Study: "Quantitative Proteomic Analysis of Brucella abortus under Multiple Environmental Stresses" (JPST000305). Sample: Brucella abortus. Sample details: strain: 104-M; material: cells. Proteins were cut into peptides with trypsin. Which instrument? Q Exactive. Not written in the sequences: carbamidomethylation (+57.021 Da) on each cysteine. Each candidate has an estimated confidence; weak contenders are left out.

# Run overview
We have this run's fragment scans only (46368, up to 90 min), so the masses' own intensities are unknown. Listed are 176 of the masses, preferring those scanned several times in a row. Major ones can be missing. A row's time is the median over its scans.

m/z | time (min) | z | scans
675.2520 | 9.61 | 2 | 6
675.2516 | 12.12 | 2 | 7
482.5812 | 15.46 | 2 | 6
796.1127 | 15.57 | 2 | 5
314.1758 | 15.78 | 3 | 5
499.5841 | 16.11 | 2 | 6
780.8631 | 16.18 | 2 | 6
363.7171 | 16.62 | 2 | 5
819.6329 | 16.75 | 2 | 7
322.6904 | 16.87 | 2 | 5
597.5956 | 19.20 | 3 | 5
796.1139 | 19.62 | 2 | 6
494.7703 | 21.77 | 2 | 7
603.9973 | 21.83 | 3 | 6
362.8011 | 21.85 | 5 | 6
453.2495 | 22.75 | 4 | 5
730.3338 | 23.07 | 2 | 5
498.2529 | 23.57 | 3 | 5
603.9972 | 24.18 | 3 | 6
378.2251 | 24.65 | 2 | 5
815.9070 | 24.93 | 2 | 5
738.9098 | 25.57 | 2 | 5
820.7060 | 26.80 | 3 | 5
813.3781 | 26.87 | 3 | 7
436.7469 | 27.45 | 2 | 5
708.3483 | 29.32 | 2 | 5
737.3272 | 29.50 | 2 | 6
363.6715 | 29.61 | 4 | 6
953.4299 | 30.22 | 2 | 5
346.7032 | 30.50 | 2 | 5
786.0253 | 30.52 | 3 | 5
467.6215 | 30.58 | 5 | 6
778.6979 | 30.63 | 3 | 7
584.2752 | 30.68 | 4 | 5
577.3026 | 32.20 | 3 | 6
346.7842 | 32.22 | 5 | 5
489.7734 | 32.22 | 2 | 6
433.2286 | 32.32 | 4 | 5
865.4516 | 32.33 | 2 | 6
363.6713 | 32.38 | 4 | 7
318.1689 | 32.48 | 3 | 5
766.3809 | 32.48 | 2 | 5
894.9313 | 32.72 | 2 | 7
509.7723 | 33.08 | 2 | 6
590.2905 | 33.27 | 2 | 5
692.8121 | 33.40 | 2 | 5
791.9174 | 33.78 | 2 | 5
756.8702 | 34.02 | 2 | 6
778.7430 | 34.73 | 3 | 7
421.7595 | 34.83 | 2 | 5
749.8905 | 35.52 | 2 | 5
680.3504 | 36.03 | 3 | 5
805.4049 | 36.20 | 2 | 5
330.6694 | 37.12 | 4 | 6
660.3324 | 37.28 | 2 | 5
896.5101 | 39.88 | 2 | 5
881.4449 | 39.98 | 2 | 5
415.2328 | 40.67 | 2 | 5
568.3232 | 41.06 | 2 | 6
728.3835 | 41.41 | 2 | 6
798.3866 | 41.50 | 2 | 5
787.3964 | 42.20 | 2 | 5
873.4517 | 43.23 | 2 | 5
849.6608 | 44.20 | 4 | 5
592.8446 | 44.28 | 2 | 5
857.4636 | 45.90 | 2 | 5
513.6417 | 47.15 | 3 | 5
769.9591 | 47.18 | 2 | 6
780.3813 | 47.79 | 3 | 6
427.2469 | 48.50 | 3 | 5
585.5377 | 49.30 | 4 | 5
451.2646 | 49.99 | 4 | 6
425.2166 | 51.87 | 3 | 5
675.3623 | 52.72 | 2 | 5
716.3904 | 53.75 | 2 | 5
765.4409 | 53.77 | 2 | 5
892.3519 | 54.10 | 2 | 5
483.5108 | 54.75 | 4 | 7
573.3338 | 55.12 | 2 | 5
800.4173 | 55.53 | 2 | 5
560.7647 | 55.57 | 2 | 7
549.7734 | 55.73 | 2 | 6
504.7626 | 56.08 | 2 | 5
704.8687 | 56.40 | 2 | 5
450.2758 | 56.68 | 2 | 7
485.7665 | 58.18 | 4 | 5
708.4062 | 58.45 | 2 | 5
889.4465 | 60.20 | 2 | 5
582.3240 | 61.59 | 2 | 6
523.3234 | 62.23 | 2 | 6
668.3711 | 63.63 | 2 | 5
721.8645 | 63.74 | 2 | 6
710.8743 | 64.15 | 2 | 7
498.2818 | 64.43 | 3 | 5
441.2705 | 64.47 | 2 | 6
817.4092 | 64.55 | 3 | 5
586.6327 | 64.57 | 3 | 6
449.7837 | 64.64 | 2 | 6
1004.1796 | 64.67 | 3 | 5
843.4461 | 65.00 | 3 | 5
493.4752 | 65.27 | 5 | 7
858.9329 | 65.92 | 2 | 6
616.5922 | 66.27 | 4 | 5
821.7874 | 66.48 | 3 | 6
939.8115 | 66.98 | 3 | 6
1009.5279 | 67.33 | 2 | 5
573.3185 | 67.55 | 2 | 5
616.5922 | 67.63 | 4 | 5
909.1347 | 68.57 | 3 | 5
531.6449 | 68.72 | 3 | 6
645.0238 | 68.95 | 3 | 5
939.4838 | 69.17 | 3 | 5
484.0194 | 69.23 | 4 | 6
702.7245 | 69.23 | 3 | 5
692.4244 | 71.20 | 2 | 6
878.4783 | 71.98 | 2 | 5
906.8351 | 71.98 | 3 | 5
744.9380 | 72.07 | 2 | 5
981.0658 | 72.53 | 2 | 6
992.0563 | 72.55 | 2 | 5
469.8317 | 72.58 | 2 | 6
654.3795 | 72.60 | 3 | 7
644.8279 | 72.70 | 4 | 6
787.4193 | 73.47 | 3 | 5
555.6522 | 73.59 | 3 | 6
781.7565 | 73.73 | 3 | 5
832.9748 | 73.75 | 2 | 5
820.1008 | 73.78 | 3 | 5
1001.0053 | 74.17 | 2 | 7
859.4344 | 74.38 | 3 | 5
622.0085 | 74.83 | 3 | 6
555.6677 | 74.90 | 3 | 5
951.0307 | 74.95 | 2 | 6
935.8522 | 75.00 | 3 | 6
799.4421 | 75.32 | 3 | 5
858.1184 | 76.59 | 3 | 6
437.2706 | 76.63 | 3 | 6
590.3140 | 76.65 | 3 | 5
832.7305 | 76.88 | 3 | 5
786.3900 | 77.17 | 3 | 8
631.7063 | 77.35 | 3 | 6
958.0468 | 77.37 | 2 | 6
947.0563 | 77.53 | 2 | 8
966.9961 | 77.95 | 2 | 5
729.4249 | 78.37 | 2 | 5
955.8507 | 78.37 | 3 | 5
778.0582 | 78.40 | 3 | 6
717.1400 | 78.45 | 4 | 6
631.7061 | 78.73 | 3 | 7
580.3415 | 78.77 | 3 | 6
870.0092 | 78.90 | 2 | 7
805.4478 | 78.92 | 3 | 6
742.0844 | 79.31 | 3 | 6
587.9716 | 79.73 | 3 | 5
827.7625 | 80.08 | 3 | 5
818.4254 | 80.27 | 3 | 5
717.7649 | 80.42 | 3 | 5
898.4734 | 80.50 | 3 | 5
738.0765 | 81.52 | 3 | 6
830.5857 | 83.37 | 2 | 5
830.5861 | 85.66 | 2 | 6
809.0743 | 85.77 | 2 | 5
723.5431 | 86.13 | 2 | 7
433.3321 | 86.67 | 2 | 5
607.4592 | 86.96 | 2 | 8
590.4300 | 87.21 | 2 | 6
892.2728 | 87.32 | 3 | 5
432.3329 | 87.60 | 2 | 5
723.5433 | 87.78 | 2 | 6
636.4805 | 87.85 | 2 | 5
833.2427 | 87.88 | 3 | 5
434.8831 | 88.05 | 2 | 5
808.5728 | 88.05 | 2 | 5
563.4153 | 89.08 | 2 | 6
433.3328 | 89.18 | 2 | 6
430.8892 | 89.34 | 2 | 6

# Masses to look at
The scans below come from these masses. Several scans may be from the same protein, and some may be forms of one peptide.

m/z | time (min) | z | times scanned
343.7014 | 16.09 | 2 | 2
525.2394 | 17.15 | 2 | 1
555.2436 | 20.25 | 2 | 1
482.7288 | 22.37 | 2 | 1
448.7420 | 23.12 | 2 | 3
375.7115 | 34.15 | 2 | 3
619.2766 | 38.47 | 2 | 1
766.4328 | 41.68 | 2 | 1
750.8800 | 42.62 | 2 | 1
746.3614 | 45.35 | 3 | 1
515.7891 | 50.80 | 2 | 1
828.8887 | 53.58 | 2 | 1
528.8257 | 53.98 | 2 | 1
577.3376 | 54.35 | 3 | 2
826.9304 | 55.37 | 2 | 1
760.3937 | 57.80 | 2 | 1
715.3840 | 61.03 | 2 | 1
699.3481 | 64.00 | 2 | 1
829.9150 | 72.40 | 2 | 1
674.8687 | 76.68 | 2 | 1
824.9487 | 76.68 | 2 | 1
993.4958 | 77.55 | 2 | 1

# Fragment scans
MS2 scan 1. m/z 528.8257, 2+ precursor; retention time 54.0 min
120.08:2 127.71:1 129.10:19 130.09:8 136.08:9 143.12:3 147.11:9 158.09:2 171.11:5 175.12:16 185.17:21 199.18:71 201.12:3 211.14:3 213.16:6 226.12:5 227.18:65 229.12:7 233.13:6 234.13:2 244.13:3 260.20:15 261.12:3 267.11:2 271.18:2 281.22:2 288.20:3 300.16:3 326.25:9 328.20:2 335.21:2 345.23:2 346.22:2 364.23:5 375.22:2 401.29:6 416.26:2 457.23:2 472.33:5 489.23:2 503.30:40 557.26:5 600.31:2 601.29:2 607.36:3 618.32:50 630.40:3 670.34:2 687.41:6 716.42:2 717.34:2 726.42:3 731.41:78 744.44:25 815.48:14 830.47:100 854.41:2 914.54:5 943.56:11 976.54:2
Ions assigned:
175.12  y(1)
288.20  y(2)
345.23  y(3)
416.26  y(4)
503.30  y(5)
618.32  y(6)
731.41  y(7)
830.47  y(8)
943.56  y(9)
227.18  b(2)
326.25  b(3)
158.09  y(1)-NH3
271.18  y(2)-NH3
328.20  y(3)-NH3
600.31  y(6)-H2O
601.29  y(6)-NH3
199.18  a(2)
143.12  int. GL-CO
171.11  int. GL
185.17  int. LV-CO
201.12  int. LD-CO
213.16  int. LV
229.12  int. LD
Assignment: LLVLDSAGLR
Confidence: 0.99
Competing matches: nothing close
Source protein: Transcriptional regulator, Crp/Fnr family (BruAb2_0917, Q576Y1)
Probably co-isolated: DKLIHPYLDIDLK/3 at m/z 528.30, with y(1) 147.11, b(2) 244.13, y(2) 260.20, y(3) 375.22, b(5) 607.36, y(6) 716.42, y(8) 976.54

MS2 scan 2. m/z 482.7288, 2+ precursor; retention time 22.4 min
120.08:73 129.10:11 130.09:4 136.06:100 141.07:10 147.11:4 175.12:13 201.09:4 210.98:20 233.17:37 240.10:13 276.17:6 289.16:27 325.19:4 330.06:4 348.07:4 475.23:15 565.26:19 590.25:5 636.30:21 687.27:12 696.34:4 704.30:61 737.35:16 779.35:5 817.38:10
Ions assigned:
175.12  y(1)
289.16  y(2)
475.23  y(4)
590.25  y(5)
704.30  y(6)
817.38  y(7)
687.27  y(6)-NH3
233.17  a(2)
120.08  imm. F
Assignment: FLNDADNR
Confidence: 0.99
Competing matches: nothing close
Source protein: Protein NrdI (nrdI, Q577C7)

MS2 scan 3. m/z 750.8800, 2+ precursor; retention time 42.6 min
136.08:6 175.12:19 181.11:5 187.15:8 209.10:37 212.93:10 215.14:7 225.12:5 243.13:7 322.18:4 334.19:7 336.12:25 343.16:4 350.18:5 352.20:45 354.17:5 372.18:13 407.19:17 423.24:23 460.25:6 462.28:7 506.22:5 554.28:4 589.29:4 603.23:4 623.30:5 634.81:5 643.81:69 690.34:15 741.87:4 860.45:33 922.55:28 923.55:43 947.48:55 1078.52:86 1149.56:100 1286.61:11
Ions assigned:
175.12  y(1)
460.25  y(4)
589.29  y(5)
690.34  y(6)
860.45  y(8)
947.48  y(9)
1078.52  y(10)
1149.56  y(11)
1286.61  y(12)
643.81  y(12)^2
215.14  b(2)
352.20  b(3)
423.24  b(4)
554.28  b(5)
634.81  y(12)-H2O^2
334.19  b(3)-H2O
623.30  b(6)-H2O
187.15  a(2)
741.87  p-H2O^2
181.11  int. HA-CO
209.10  int. HA
Assignment: TLHAMSGITEGLDR
Confidence: 0.99
Competing matches: nothing close
Source protein: Hydroxypyruvate isomerase, hypothetical (BruAb2_0143, Q579U5)

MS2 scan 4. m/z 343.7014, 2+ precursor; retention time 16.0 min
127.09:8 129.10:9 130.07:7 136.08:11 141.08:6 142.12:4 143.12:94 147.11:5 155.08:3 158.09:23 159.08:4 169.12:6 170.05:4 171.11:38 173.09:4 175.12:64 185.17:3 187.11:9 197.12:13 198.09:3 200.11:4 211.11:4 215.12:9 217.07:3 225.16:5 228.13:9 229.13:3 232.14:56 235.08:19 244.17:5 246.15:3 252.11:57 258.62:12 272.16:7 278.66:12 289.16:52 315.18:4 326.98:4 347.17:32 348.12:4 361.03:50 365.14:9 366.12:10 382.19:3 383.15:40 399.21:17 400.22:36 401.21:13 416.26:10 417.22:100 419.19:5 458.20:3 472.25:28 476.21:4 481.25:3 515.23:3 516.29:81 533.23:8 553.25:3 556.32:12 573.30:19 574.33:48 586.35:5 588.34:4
Ions assigned:
175.12  y(1)
232.14  y(2)
289.16  y(3)
417.22  y(4)
516.29  y(5)
171.11  b(2)
158.09  y(1)-NH3
215.12  y(2)-NH3
399.21  y(4)-H2O
143.12  a(2)
228.13  int. VQ
Assignment: GLVQGGR
Confidence: 0.98
Competing matches: nothing close
Source protein: Transcriptional regulator, Crp/Fnr family (BruAb2_0917, Q576Y1)

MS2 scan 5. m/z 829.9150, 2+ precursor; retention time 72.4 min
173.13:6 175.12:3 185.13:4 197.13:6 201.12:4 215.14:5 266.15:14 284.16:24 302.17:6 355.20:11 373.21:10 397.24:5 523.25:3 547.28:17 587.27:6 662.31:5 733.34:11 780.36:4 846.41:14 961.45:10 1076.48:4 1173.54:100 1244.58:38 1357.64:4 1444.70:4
Ions assigned:
175.12  y(1)
547.28  y(3)
662.31  y(4)
733.34  y(5)
846.41  y(6)
961.45  y(7)
1076.48  y(8)
1173.54  y(9)
587.27  y(9)^2
1244.58  y(10)
1357.64  y(11)
1444.70  y(12)
215.14  b(2)
302.17  b(3)
197.13  b(2)-H2O
284.16  b(3)-H2O
397.24  b(4)-H2O
173.13  int. SI-CO
185.13  int. IA
201.12  int. SI
373.21  int. TSIA
Assignment: LTSIAPDDLADWWR
Confidence: 0.99
Competing matches: nothing close
Source protein: PD-(D/E)XK endonuclease-like domain-containing protein (BruAb1_2077, Q57AF8)

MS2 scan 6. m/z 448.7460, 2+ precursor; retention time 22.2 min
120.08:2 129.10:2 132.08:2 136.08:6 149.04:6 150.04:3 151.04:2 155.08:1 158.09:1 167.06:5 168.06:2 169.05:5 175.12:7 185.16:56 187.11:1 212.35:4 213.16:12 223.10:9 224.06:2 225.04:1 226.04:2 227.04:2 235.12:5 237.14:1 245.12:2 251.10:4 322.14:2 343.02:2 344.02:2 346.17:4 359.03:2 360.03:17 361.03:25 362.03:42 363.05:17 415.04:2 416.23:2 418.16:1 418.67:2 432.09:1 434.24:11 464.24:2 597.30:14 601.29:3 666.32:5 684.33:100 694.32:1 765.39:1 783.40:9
Ions assigned:
175.12  y(1)
434.24  y(4)
597.30  y(5)
684.33  y(6)
783.40  y(7)
213.16  b(2)
158.09  y(1)-NH3
245.12  y(2)-NH3
346.17  y(3)-NH3
416.23  y(4)-H2O
666.32  y(6)-H2O
765.39  y(7)-H2O
185.16  a(2)
187.11  int. VS
251.10  int. SY
322.14  int. SYA
136.08  imm. Y
Assignment: LVSYATSR
Confidence: 0.99
Competing matches: nothing close
Source protein: Transcriptional regulator, Crp/Fnr family (BruAb2_0917, Q576Y1)

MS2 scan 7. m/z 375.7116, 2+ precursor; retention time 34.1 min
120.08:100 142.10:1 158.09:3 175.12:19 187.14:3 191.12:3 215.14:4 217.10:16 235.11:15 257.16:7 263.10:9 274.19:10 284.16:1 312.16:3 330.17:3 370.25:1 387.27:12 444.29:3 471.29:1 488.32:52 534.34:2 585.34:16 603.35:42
Ions assigned: none
Assignment: unidentified

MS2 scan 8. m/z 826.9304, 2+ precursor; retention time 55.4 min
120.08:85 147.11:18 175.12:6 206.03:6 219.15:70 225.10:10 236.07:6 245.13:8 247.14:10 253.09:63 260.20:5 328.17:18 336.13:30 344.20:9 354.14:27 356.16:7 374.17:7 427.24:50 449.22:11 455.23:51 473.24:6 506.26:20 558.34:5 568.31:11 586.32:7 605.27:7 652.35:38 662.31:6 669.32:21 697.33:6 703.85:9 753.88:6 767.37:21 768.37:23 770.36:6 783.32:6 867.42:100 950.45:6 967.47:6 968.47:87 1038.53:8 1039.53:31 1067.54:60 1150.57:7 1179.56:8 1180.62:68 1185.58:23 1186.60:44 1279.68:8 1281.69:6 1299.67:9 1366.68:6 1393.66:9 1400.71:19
Ions assigned:
506.26  y(6)
669.32  y(7)
770.36  y(8)
867.42  y(9)
968.47  y(10)
1067.54  y(11)
1180.62  y(12)
1279.68  y(13)
374.17  b(3)
473.24  b(4)
586.32  b(5)
950.45  y(10)-H2O
356.16  b(3)-H2O
455.23  b(4)-H2O
568.31  b(5)-H2O
1186.60  b(11)-H2O
219.15  int. FV-CO
245.13  int. PF
247.14  int. FV
344.20  int. PFV
120.08  imm. F
Assignment: EPFVLVTPTYGGGSTK
Confidence: 0.99
Competing matches: nothing close
Source protein: Protein NrdI (nrdI, Q577C7)

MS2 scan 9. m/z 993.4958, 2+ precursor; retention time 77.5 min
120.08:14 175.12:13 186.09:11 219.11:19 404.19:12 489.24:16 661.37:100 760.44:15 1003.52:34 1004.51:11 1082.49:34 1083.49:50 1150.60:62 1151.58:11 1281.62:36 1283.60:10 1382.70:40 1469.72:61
Ions assigned:
175.12  y(1)
661.37  y(5)
760.44  y(6)
1003.52  y(8)
1150.60  y(9)
1281.62  y(10)
1469.72  y(12)
219.11  b(2)
404.19  b(4)
186.09  int. AN
120.08  imm. F
Assignment: FAANLSTMFNEVPFLER
Confidence: 0.99
Competing matches: nothing close
Source protein: Hydroxypyruvate isomerase, hypothetical (BruAb2_0143, Q579U5)

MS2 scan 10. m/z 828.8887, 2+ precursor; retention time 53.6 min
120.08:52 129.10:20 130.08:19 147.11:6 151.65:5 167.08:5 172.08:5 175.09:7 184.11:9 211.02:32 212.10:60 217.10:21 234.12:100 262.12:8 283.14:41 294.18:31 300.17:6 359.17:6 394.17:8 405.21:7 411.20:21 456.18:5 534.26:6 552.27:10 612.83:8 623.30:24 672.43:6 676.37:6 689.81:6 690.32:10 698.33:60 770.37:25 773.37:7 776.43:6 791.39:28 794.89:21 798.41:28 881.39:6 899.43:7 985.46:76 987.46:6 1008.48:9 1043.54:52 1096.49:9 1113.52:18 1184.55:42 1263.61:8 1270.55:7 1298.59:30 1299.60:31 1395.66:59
Ions assigned:
147.11  y(1)
294.18  y(2)
552.27  y(4)
623.30  y(5)
770.37  y(6)
985.46  y(8)
1113.52  y(9)
1184.55  y(10)
1298.59  y(11)
1395.66  y(12)
698.33  y(12)^2
262.12  b(2)
359.17  b(3)
129.10  y(1)-H2O
405.21  y(3)-H2O
534.26  y(4)-H2O
881.39  y(7)-NH3
1096.49  y(9)-NH3
689.81  y(12)-NH3^2
456.18  b(4)-NH3
234.12  a(2)
184.11  int. PN-CO
212.10  int. PN
283.14  int. PNA
411.20  int. PNAQ
120.08  imm. F
690.32  y(12)-NH3^2+i
1299.60  y(11)+i
Assignment: NFPNAQSQFAEEFK
Confidence: 0.99
Competing matches: nothing close
Source protein: Hypothetical creatinine amidohydrolase (BruAb2_0248, Q579J9)

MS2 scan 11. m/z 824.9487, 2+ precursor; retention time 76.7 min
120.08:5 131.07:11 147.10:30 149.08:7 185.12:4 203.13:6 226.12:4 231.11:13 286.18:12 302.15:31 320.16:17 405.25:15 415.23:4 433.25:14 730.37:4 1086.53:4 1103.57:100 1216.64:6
Ions assigned:
1103.57  y(8)
1216.64  y(9)
320.16  b(3)
433.25  b(4)
1086.53  y(8)-NH3
231.11  b(2)-H2O
302.15  b(3)-H2O
415.23  b(4)-H2O
405.25  a(4)
286.18  int. TAL
120.08  imm. F
Assignment: FTALIPQFLQWER
Confidence: 0.90
Competing matches: nothing close
Source protein: PD-(D/E)XK endonuclease-like domain-containing protein (BruAb1_2077, Q57AF8)

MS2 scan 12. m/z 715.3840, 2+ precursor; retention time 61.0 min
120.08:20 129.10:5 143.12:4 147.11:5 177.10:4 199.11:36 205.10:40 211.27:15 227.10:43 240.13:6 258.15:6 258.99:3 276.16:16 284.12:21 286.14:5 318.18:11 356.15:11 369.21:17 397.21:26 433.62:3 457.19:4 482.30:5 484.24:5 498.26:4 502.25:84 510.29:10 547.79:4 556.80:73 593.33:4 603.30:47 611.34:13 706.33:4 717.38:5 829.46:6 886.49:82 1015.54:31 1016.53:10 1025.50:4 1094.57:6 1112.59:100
Ions assigned:
147.11  y(1)
276.16  y(2)
502.25  y(4)
603.30  y(5)
829.46  y(7)
886.49  y(8)
1015.54  y(9)
1112.59  y(10)
556.80  y(10)^2
205.10  b(2)
318.18  b(3)
129.10  y(1)-H2O
258.15  y(2)-H2O
484.24  y(4)-H2O
1094.57  y(10)-H2O
547.79  y(10)-H2O^2
177.10  a(2)
199.11  int. TP
227.10  int. PE
284.12  int. PEG
356.15  int. PEE
397.21  int. GLPE
510.29  int. PEGLI
611.34  int. PEGLIT
120.08  imm. F
Assignment: FGLPEGLITPEEK
Confidence: 0.99
Competing matches: nothing close
Source protein: Hypothetical creatinine amidohydrolase (BruAb2_0248, Q579J9)

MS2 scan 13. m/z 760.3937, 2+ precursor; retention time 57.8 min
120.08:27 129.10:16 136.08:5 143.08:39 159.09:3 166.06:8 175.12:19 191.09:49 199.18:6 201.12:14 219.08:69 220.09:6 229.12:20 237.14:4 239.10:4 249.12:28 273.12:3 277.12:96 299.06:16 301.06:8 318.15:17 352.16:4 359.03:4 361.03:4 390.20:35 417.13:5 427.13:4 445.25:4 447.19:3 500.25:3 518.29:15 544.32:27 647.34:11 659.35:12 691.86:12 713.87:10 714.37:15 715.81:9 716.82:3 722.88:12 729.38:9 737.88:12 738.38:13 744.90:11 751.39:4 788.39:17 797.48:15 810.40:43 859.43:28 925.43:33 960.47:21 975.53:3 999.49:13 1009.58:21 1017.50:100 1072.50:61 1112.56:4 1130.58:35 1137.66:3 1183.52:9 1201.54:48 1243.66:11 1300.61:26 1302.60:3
Ions assigned:
175.12  y(1)
445.25  y(4)
544.32  y(5)
659.35  y(6)
788.39  y(7)
859.43  y(8)
960.47  y(9)
1017.50  y(10)
1130.58  y(11)
1243.66  y(12)
277.12  b(2)
390.20  b(3)
999.49  y(10)-H2O
500.25  y(10)-H2O^2
1112.56  y(11)-H2O
249.12  a(2)
751.39  p-H2O^2
120.08  imm. F
Assignment: FELLGTAEDVGNVR
Confidence: 0.99
Competing matches: nothing close
Source protein: Protein NrdI (nrdI, Q577C7)
Probably co-isolated: VHDIDYTWLKPDPALGQAIK/3 at m/z 760.74, with b(2) 237.14, b(3) 352.16, y(8) 797.48, y(10) 1009.58, y(11) 1137.66

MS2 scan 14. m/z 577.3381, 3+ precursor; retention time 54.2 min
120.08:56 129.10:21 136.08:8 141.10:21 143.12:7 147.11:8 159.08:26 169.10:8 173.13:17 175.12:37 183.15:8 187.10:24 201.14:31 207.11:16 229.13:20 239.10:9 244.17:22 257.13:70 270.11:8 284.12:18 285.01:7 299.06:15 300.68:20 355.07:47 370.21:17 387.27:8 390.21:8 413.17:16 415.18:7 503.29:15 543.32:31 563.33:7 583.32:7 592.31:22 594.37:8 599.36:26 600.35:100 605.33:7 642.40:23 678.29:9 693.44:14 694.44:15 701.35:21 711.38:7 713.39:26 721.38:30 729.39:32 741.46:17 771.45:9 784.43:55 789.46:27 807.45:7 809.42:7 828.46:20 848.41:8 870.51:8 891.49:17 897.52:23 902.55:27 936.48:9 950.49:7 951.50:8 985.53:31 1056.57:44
Ions assigned:
175.12  y(1)
390.21  y(3)
503.29  y(4)
600.35  y(5)
300.68  y(5)^2
729.39  y(6)
828.46  y(7)
789.46  b(8)
902.55  b(9)
187.10  y(3)-NH3^2
583.32  y(5)-NH3
711.38  y(6)-H2O
771.45  b(8)-H2O
Assignment: LAPHGITVLVEPLNTR
Confidence: 0.90
Competing matches: nothing close
Source protein: Hydroxypyruvate isomerase, hypothetical (BruAb2_0143, Q579U5)

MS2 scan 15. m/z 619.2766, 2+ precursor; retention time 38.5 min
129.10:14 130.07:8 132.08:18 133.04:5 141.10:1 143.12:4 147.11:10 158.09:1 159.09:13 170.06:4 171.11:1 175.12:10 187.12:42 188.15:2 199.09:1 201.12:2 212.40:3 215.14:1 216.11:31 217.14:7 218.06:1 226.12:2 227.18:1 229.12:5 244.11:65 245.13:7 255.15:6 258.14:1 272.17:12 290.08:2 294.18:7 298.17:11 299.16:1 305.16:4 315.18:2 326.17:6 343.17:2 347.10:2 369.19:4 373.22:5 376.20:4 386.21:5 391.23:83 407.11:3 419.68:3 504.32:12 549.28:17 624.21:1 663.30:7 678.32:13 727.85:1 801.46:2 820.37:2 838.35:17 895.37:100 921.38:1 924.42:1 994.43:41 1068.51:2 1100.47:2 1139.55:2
Ions assigned:
175.12  y(1)
272.17  y(2)
386.21  y(3)
549.28  y(4)
678.32  y(5)
838.35  y(6)
419.68  y(6)^2
895.37  y(7)
994.43  y(8)
244.11  b(2)
343.17  b(3)
158.09  y(1)-NH3
255.15  y(2)-NH3
369.19  y(3)-NH3
216.11  a(2)
315.18  a(3)
218.06  int. GC
290.08  int. CE
347.10  int. GCE
133.04  imm. C(cam)
159.09  imm. W
Assignment: GWVGCEYNPR
Confidence: 0.99
Competing matches: nothing close
Source protein: Hydroxypyruvate isomerase, hypothetical (BruAb2_0143, Q579U5)

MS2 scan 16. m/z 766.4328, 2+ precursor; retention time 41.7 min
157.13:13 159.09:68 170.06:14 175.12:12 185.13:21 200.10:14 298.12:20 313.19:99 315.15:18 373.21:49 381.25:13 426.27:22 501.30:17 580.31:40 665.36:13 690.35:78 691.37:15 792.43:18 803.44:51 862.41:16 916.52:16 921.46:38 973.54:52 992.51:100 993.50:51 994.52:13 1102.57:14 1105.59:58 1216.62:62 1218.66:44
Ions assigned:
373.21  y(3)
501.30  y(4)
792.43  y(6)
921.46  y(7)
992.51  y(8)
1105.59  y(9)
185.13  b(2)
313.19  b(3)
426.27  b(4)
665.36  y(11)-NH3^2
157.13  a(2)
200.10  int. AQ
Assignment: LAQLLAEYQKPEK isolated at M+1
Confidence: 0.99
Competing matches: nothing close
Source protein: PD-(D/E)XK endonuclease-like domain-containing protein (BruAb1_2077, Q57AF8)

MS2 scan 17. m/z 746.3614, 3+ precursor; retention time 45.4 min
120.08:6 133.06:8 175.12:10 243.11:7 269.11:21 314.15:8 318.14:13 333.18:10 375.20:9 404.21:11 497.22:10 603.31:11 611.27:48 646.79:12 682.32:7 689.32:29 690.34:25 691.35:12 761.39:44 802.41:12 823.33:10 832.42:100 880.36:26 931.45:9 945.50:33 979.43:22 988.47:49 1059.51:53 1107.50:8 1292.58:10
Ions assigned:
333.18  y(3)
404.21  y(4)
603.31  y(6)
690.34  y(7)
761.39  y(8)
832.42  y(9)
945.50  y(10)
269.11  b(2)
497.22  b(4)
611.27  b(5)
823.33  b(7)
880.36  b(8)
979.43  b(9)
1107.50  b(11)
1292.58  b(13)
646.79  b(13)^2
243.11  int. AGN
314.15  int. AGNA
Assignment: MHDLNPDGVAGNAIAASAQAGEK
Confidence: 0.99
Competing matches: nothing close
Source protein: Hypothetical creatinine amidohydrolase (BruAb2_0248, Q579J9)

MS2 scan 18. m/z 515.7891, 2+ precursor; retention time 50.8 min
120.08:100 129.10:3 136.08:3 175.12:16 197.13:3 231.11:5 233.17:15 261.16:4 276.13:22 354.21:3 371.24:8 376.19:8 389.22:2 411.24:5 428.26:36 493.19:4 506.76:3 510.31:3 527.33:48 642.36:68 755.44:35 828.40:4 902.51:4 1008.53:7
Ions assigned:
175.12  y(1)
371.24  y(3)
428.26  y(4)
527.33  y(5)
642.36  y(6)
755.44  y(7)
902.51  y(8)
276.13  b(3)
389.22  b(4)
354.21  y(3)-NH3
411.24  y(4)-NH3
510.31  y(5)-NH3
197.13  int. PV
233.17  int. FL-CO
261.16  int. FL
376.19  int. FLD
120.08  imm. F
Assignment: GAFLDVGPVR
Confidence: 0.99
Competing matches: nothing close
Source protein: PD-(D/E)XK endonuclease-like domain-containing protein (BruAb1_2077, Q57AF8)

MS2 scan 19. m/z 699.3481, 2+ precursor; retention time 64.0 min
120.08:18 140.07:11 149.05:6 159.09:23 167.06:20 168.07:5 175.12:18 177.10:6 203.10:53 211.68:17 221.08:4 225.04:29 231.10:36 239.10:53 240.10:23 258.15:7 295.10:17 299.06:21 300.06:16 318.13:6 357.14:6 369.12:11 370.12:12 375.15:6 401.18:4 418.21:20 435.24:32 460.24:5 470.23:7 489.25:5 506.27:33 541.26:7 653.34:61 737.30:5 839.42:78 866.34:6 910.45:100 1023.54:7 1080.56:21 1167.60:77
Ions assigned:
175.12  y(1)
435.24  y(3)
506.27  y(4)
653.34  y(5)
839.42  y(6)
910.45  y(7)
1023.54  y(8)
1080.56  y(9)
1167.60  y(10)
231.10  b(2)
318.13  b(3)
375.15  b(4)
489.25  y(4)-NH3
357.14  b(4)-H2O
470.23  b(5)-H2O
541.26  b(6)-H2O
203.10  a(2)
258.15  int. SGL
120.08  imm. F
159.09  imm. W
Assignment: TESGLAWFAPYR
Confidence: 0.99
Competing matches: nothing close
Source protein: Hydroxypyruvate isomerase, hypothetical (BruAb2_0143, Q579U5)

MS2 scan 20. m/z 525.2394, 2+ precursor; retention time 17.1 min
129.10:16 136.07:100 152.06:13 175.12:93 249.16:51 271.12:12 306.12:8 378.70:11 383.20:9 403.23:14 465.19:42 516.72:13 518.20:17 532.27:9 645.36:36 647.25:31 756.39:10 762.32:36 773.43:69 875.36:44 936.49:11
Ions assigned:
175.12  y(1)
403.23  y(3)
532.27  y(4)
518.20  b(4)
647.25  b(5)
875.36  b(7)
271.12  b(2)-NH3
Assignment: MRDDELDR
Confidence: 0.99
Competing matches: nothing close
Source protein: Transcriptional regulator, Crp/Fnr family (BruAb2_0917, Q576Y1)

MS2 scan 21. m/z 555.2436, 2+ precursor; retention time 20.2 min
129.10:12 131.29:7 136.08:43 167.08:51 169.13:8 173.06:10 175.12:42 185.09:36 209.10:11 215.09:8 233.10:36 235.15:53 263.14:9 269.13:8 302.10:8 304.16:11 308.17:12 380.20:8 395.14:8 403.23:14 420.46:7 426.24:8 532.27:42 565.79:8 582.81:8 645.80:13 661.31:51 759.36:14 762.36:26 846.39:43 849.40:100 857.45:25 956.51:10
Ions assigned:
175.12  y(1)
304.16  y(2)
403.23  y(3)
532.27  y(4)
661.31  y(5)
762.36  y(6)
849.40  y(7)
233.10  a(2)
Assignment: EMSTEEVER
Confidence: 0.99
Competing matches: nothing close
Source protein: Transcriptional regulator, Crp/Fnr family (BruAb2_0917, Q576Y1)

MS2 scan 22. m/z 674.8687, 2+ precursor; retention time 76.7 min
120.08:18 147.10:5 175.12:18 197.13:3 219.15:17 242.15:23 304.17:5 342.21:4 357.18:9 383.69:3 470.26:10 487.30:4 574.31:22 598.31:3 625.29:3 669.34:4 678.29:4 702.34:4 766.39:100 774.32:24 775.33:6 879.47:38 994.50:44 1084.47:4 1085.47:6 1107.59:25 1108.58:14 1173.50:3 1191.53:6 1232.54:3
Ions assigned:
175.12  y(1)
304.17  y(2)
598.31  y(4)
669.34  y(5)
766.39  y(6)
879.47  y(7)
994.50  y(8)
1107.59  y(9)
242.15  b(3)
470.26  b(5)
342.21  int. ILD
120.08  imm. F
Assignment: AGILDLPAFFER
Confidence: 0.99
Competing matches: nothing close
Source protein: PD-(D/E)XK endonuclease-like domain-containing protein (BruAb1_2077, Q57AF8)

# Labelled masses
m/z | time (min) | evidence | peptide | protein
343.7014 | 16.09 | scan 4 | GLVQGGR | Transcriptional regulator, Crp/Fnr family (Q576Y1)
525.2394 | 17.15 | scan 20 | MRDDELDR | Transcriptional regulator, Crp/Fnr family (Q576Y1)
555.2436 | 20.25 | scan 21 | EMSTEEVER | Transcriptional regulator, Crp/Fnr family (Q576Y1)
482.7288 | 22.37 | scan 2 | FLNDADNR | nrdI
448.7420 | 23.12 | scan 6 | LVSYATSR | Transcriptional regulator, Crp/Fnr family (Q576Y1)
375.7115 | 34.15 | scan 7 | unassigned | -
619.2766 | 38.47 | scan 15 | GWVGCEYNPR | Hydroxypyruvate isomerase, hypothetical (Q579U5)
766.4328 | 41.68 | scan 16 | LAQLLAEYQKPEK isolated at M+1 | PD-(D/E)XK endonuclease-like domain-containing protein (Q57AF8)
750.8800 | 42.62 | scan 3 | TLHAMSGITEGLDR | Hydroxypyruvate isomerase, hypothetical (Q579U5)
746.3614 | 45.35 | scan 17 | MHDLNPDGVAGNAIAASAQAGEK | Hypothetical creatinine amidohydrolase (Q579J9)
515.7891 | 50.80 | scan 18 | GAFLDVGPVR | PD-(D/E)XK endonuclease-like domain-containing protein (Q57AF8)
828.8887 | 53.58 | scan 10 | NFPNAQSQFAEEFK | Hypothetical creatinine amidohydrolase (Q579J9)
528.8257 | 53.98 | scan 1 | LLVLDSAGLR | Transcriptional regulator, Crp/Fnr family (Q576Y1)
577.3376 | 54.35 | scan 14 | LAPHGITVLVEPLNTR | Hydroxypyruvate isomerase, hypothetical (Q579U5)
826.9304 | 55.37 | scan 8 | EPFVLVTPTYGGGSTK | nrdI
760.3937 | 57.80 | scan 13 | FELLGTAEDVGNVR | nrdI
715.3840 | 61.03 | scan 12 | FGLPEGLITPEEK | Hypothetical creatinine amidohydrolase (Q579J9)
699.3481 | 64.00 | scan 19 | TESGLAWFAPYR | Hydroxypyruvate isomerase, hypothetical (Q579U5)
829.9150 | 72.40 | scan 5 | LTSIAPDDLADWWR | PD-(D/E)XK endonuclease-like domain-containing protein (Q57AF8)
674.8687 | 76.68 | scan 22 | AGILDLPAFFER | PD-(D/E)XK endonuclease-like domain-containing protein (Q57AF8)
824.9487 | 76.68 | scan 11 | FTALIPQFLQWER | PD-(D/E)XK endonuclease-like domain-containing protein (Q57AF8)
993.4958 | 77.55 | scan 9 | FAANLSTMFNEVPFLER | Hydroxypyruvate isomerase, hypothetical (Q579U5)

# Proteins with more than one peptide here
- Scans 1, 4, 6, 20 and 21: 5 peptides of Transcriptional regulator, Crp/Fnr family (BruAb2_0917, Q576Y1). These scans cover residues 18-33, 144-152, 206-212 and 215-224 of its 231 residues.
- Scans 2, 8 and 13: 3 peptides of Protein NrdI (nrdI, Q577C7). These scans cover residues 40-55, 65-72 and 109-122 of its 135 residues.
- Scans 3, 9, 14, 15 and 19: 5 peptides of Hydroxypyruvate isomerase, hypothetical (BruAb2_0143, Q579U5). These scans cover residues 4-20, 101-114, 132-147, 234-243 and 246-257 of its 261 residues.
- Scans 5, 11, 16, 18 and 22: 5 peptides of PD-(D/E)XK endonuclease-like domain-containing protein (BruAb1_2077, Q57AF8). These scans cover residues 176-189, 488-499, 861-873, 949-958 and 1001-1013 of its 1052 residues.
- Scans 10, 12 and 17: 3 peptides of Hypothetical creatinine amidohydrolase (BruAb2_0248, Q579J9). These scans cover residues 136-148, 177-190 and 204-226 of its 256 residues.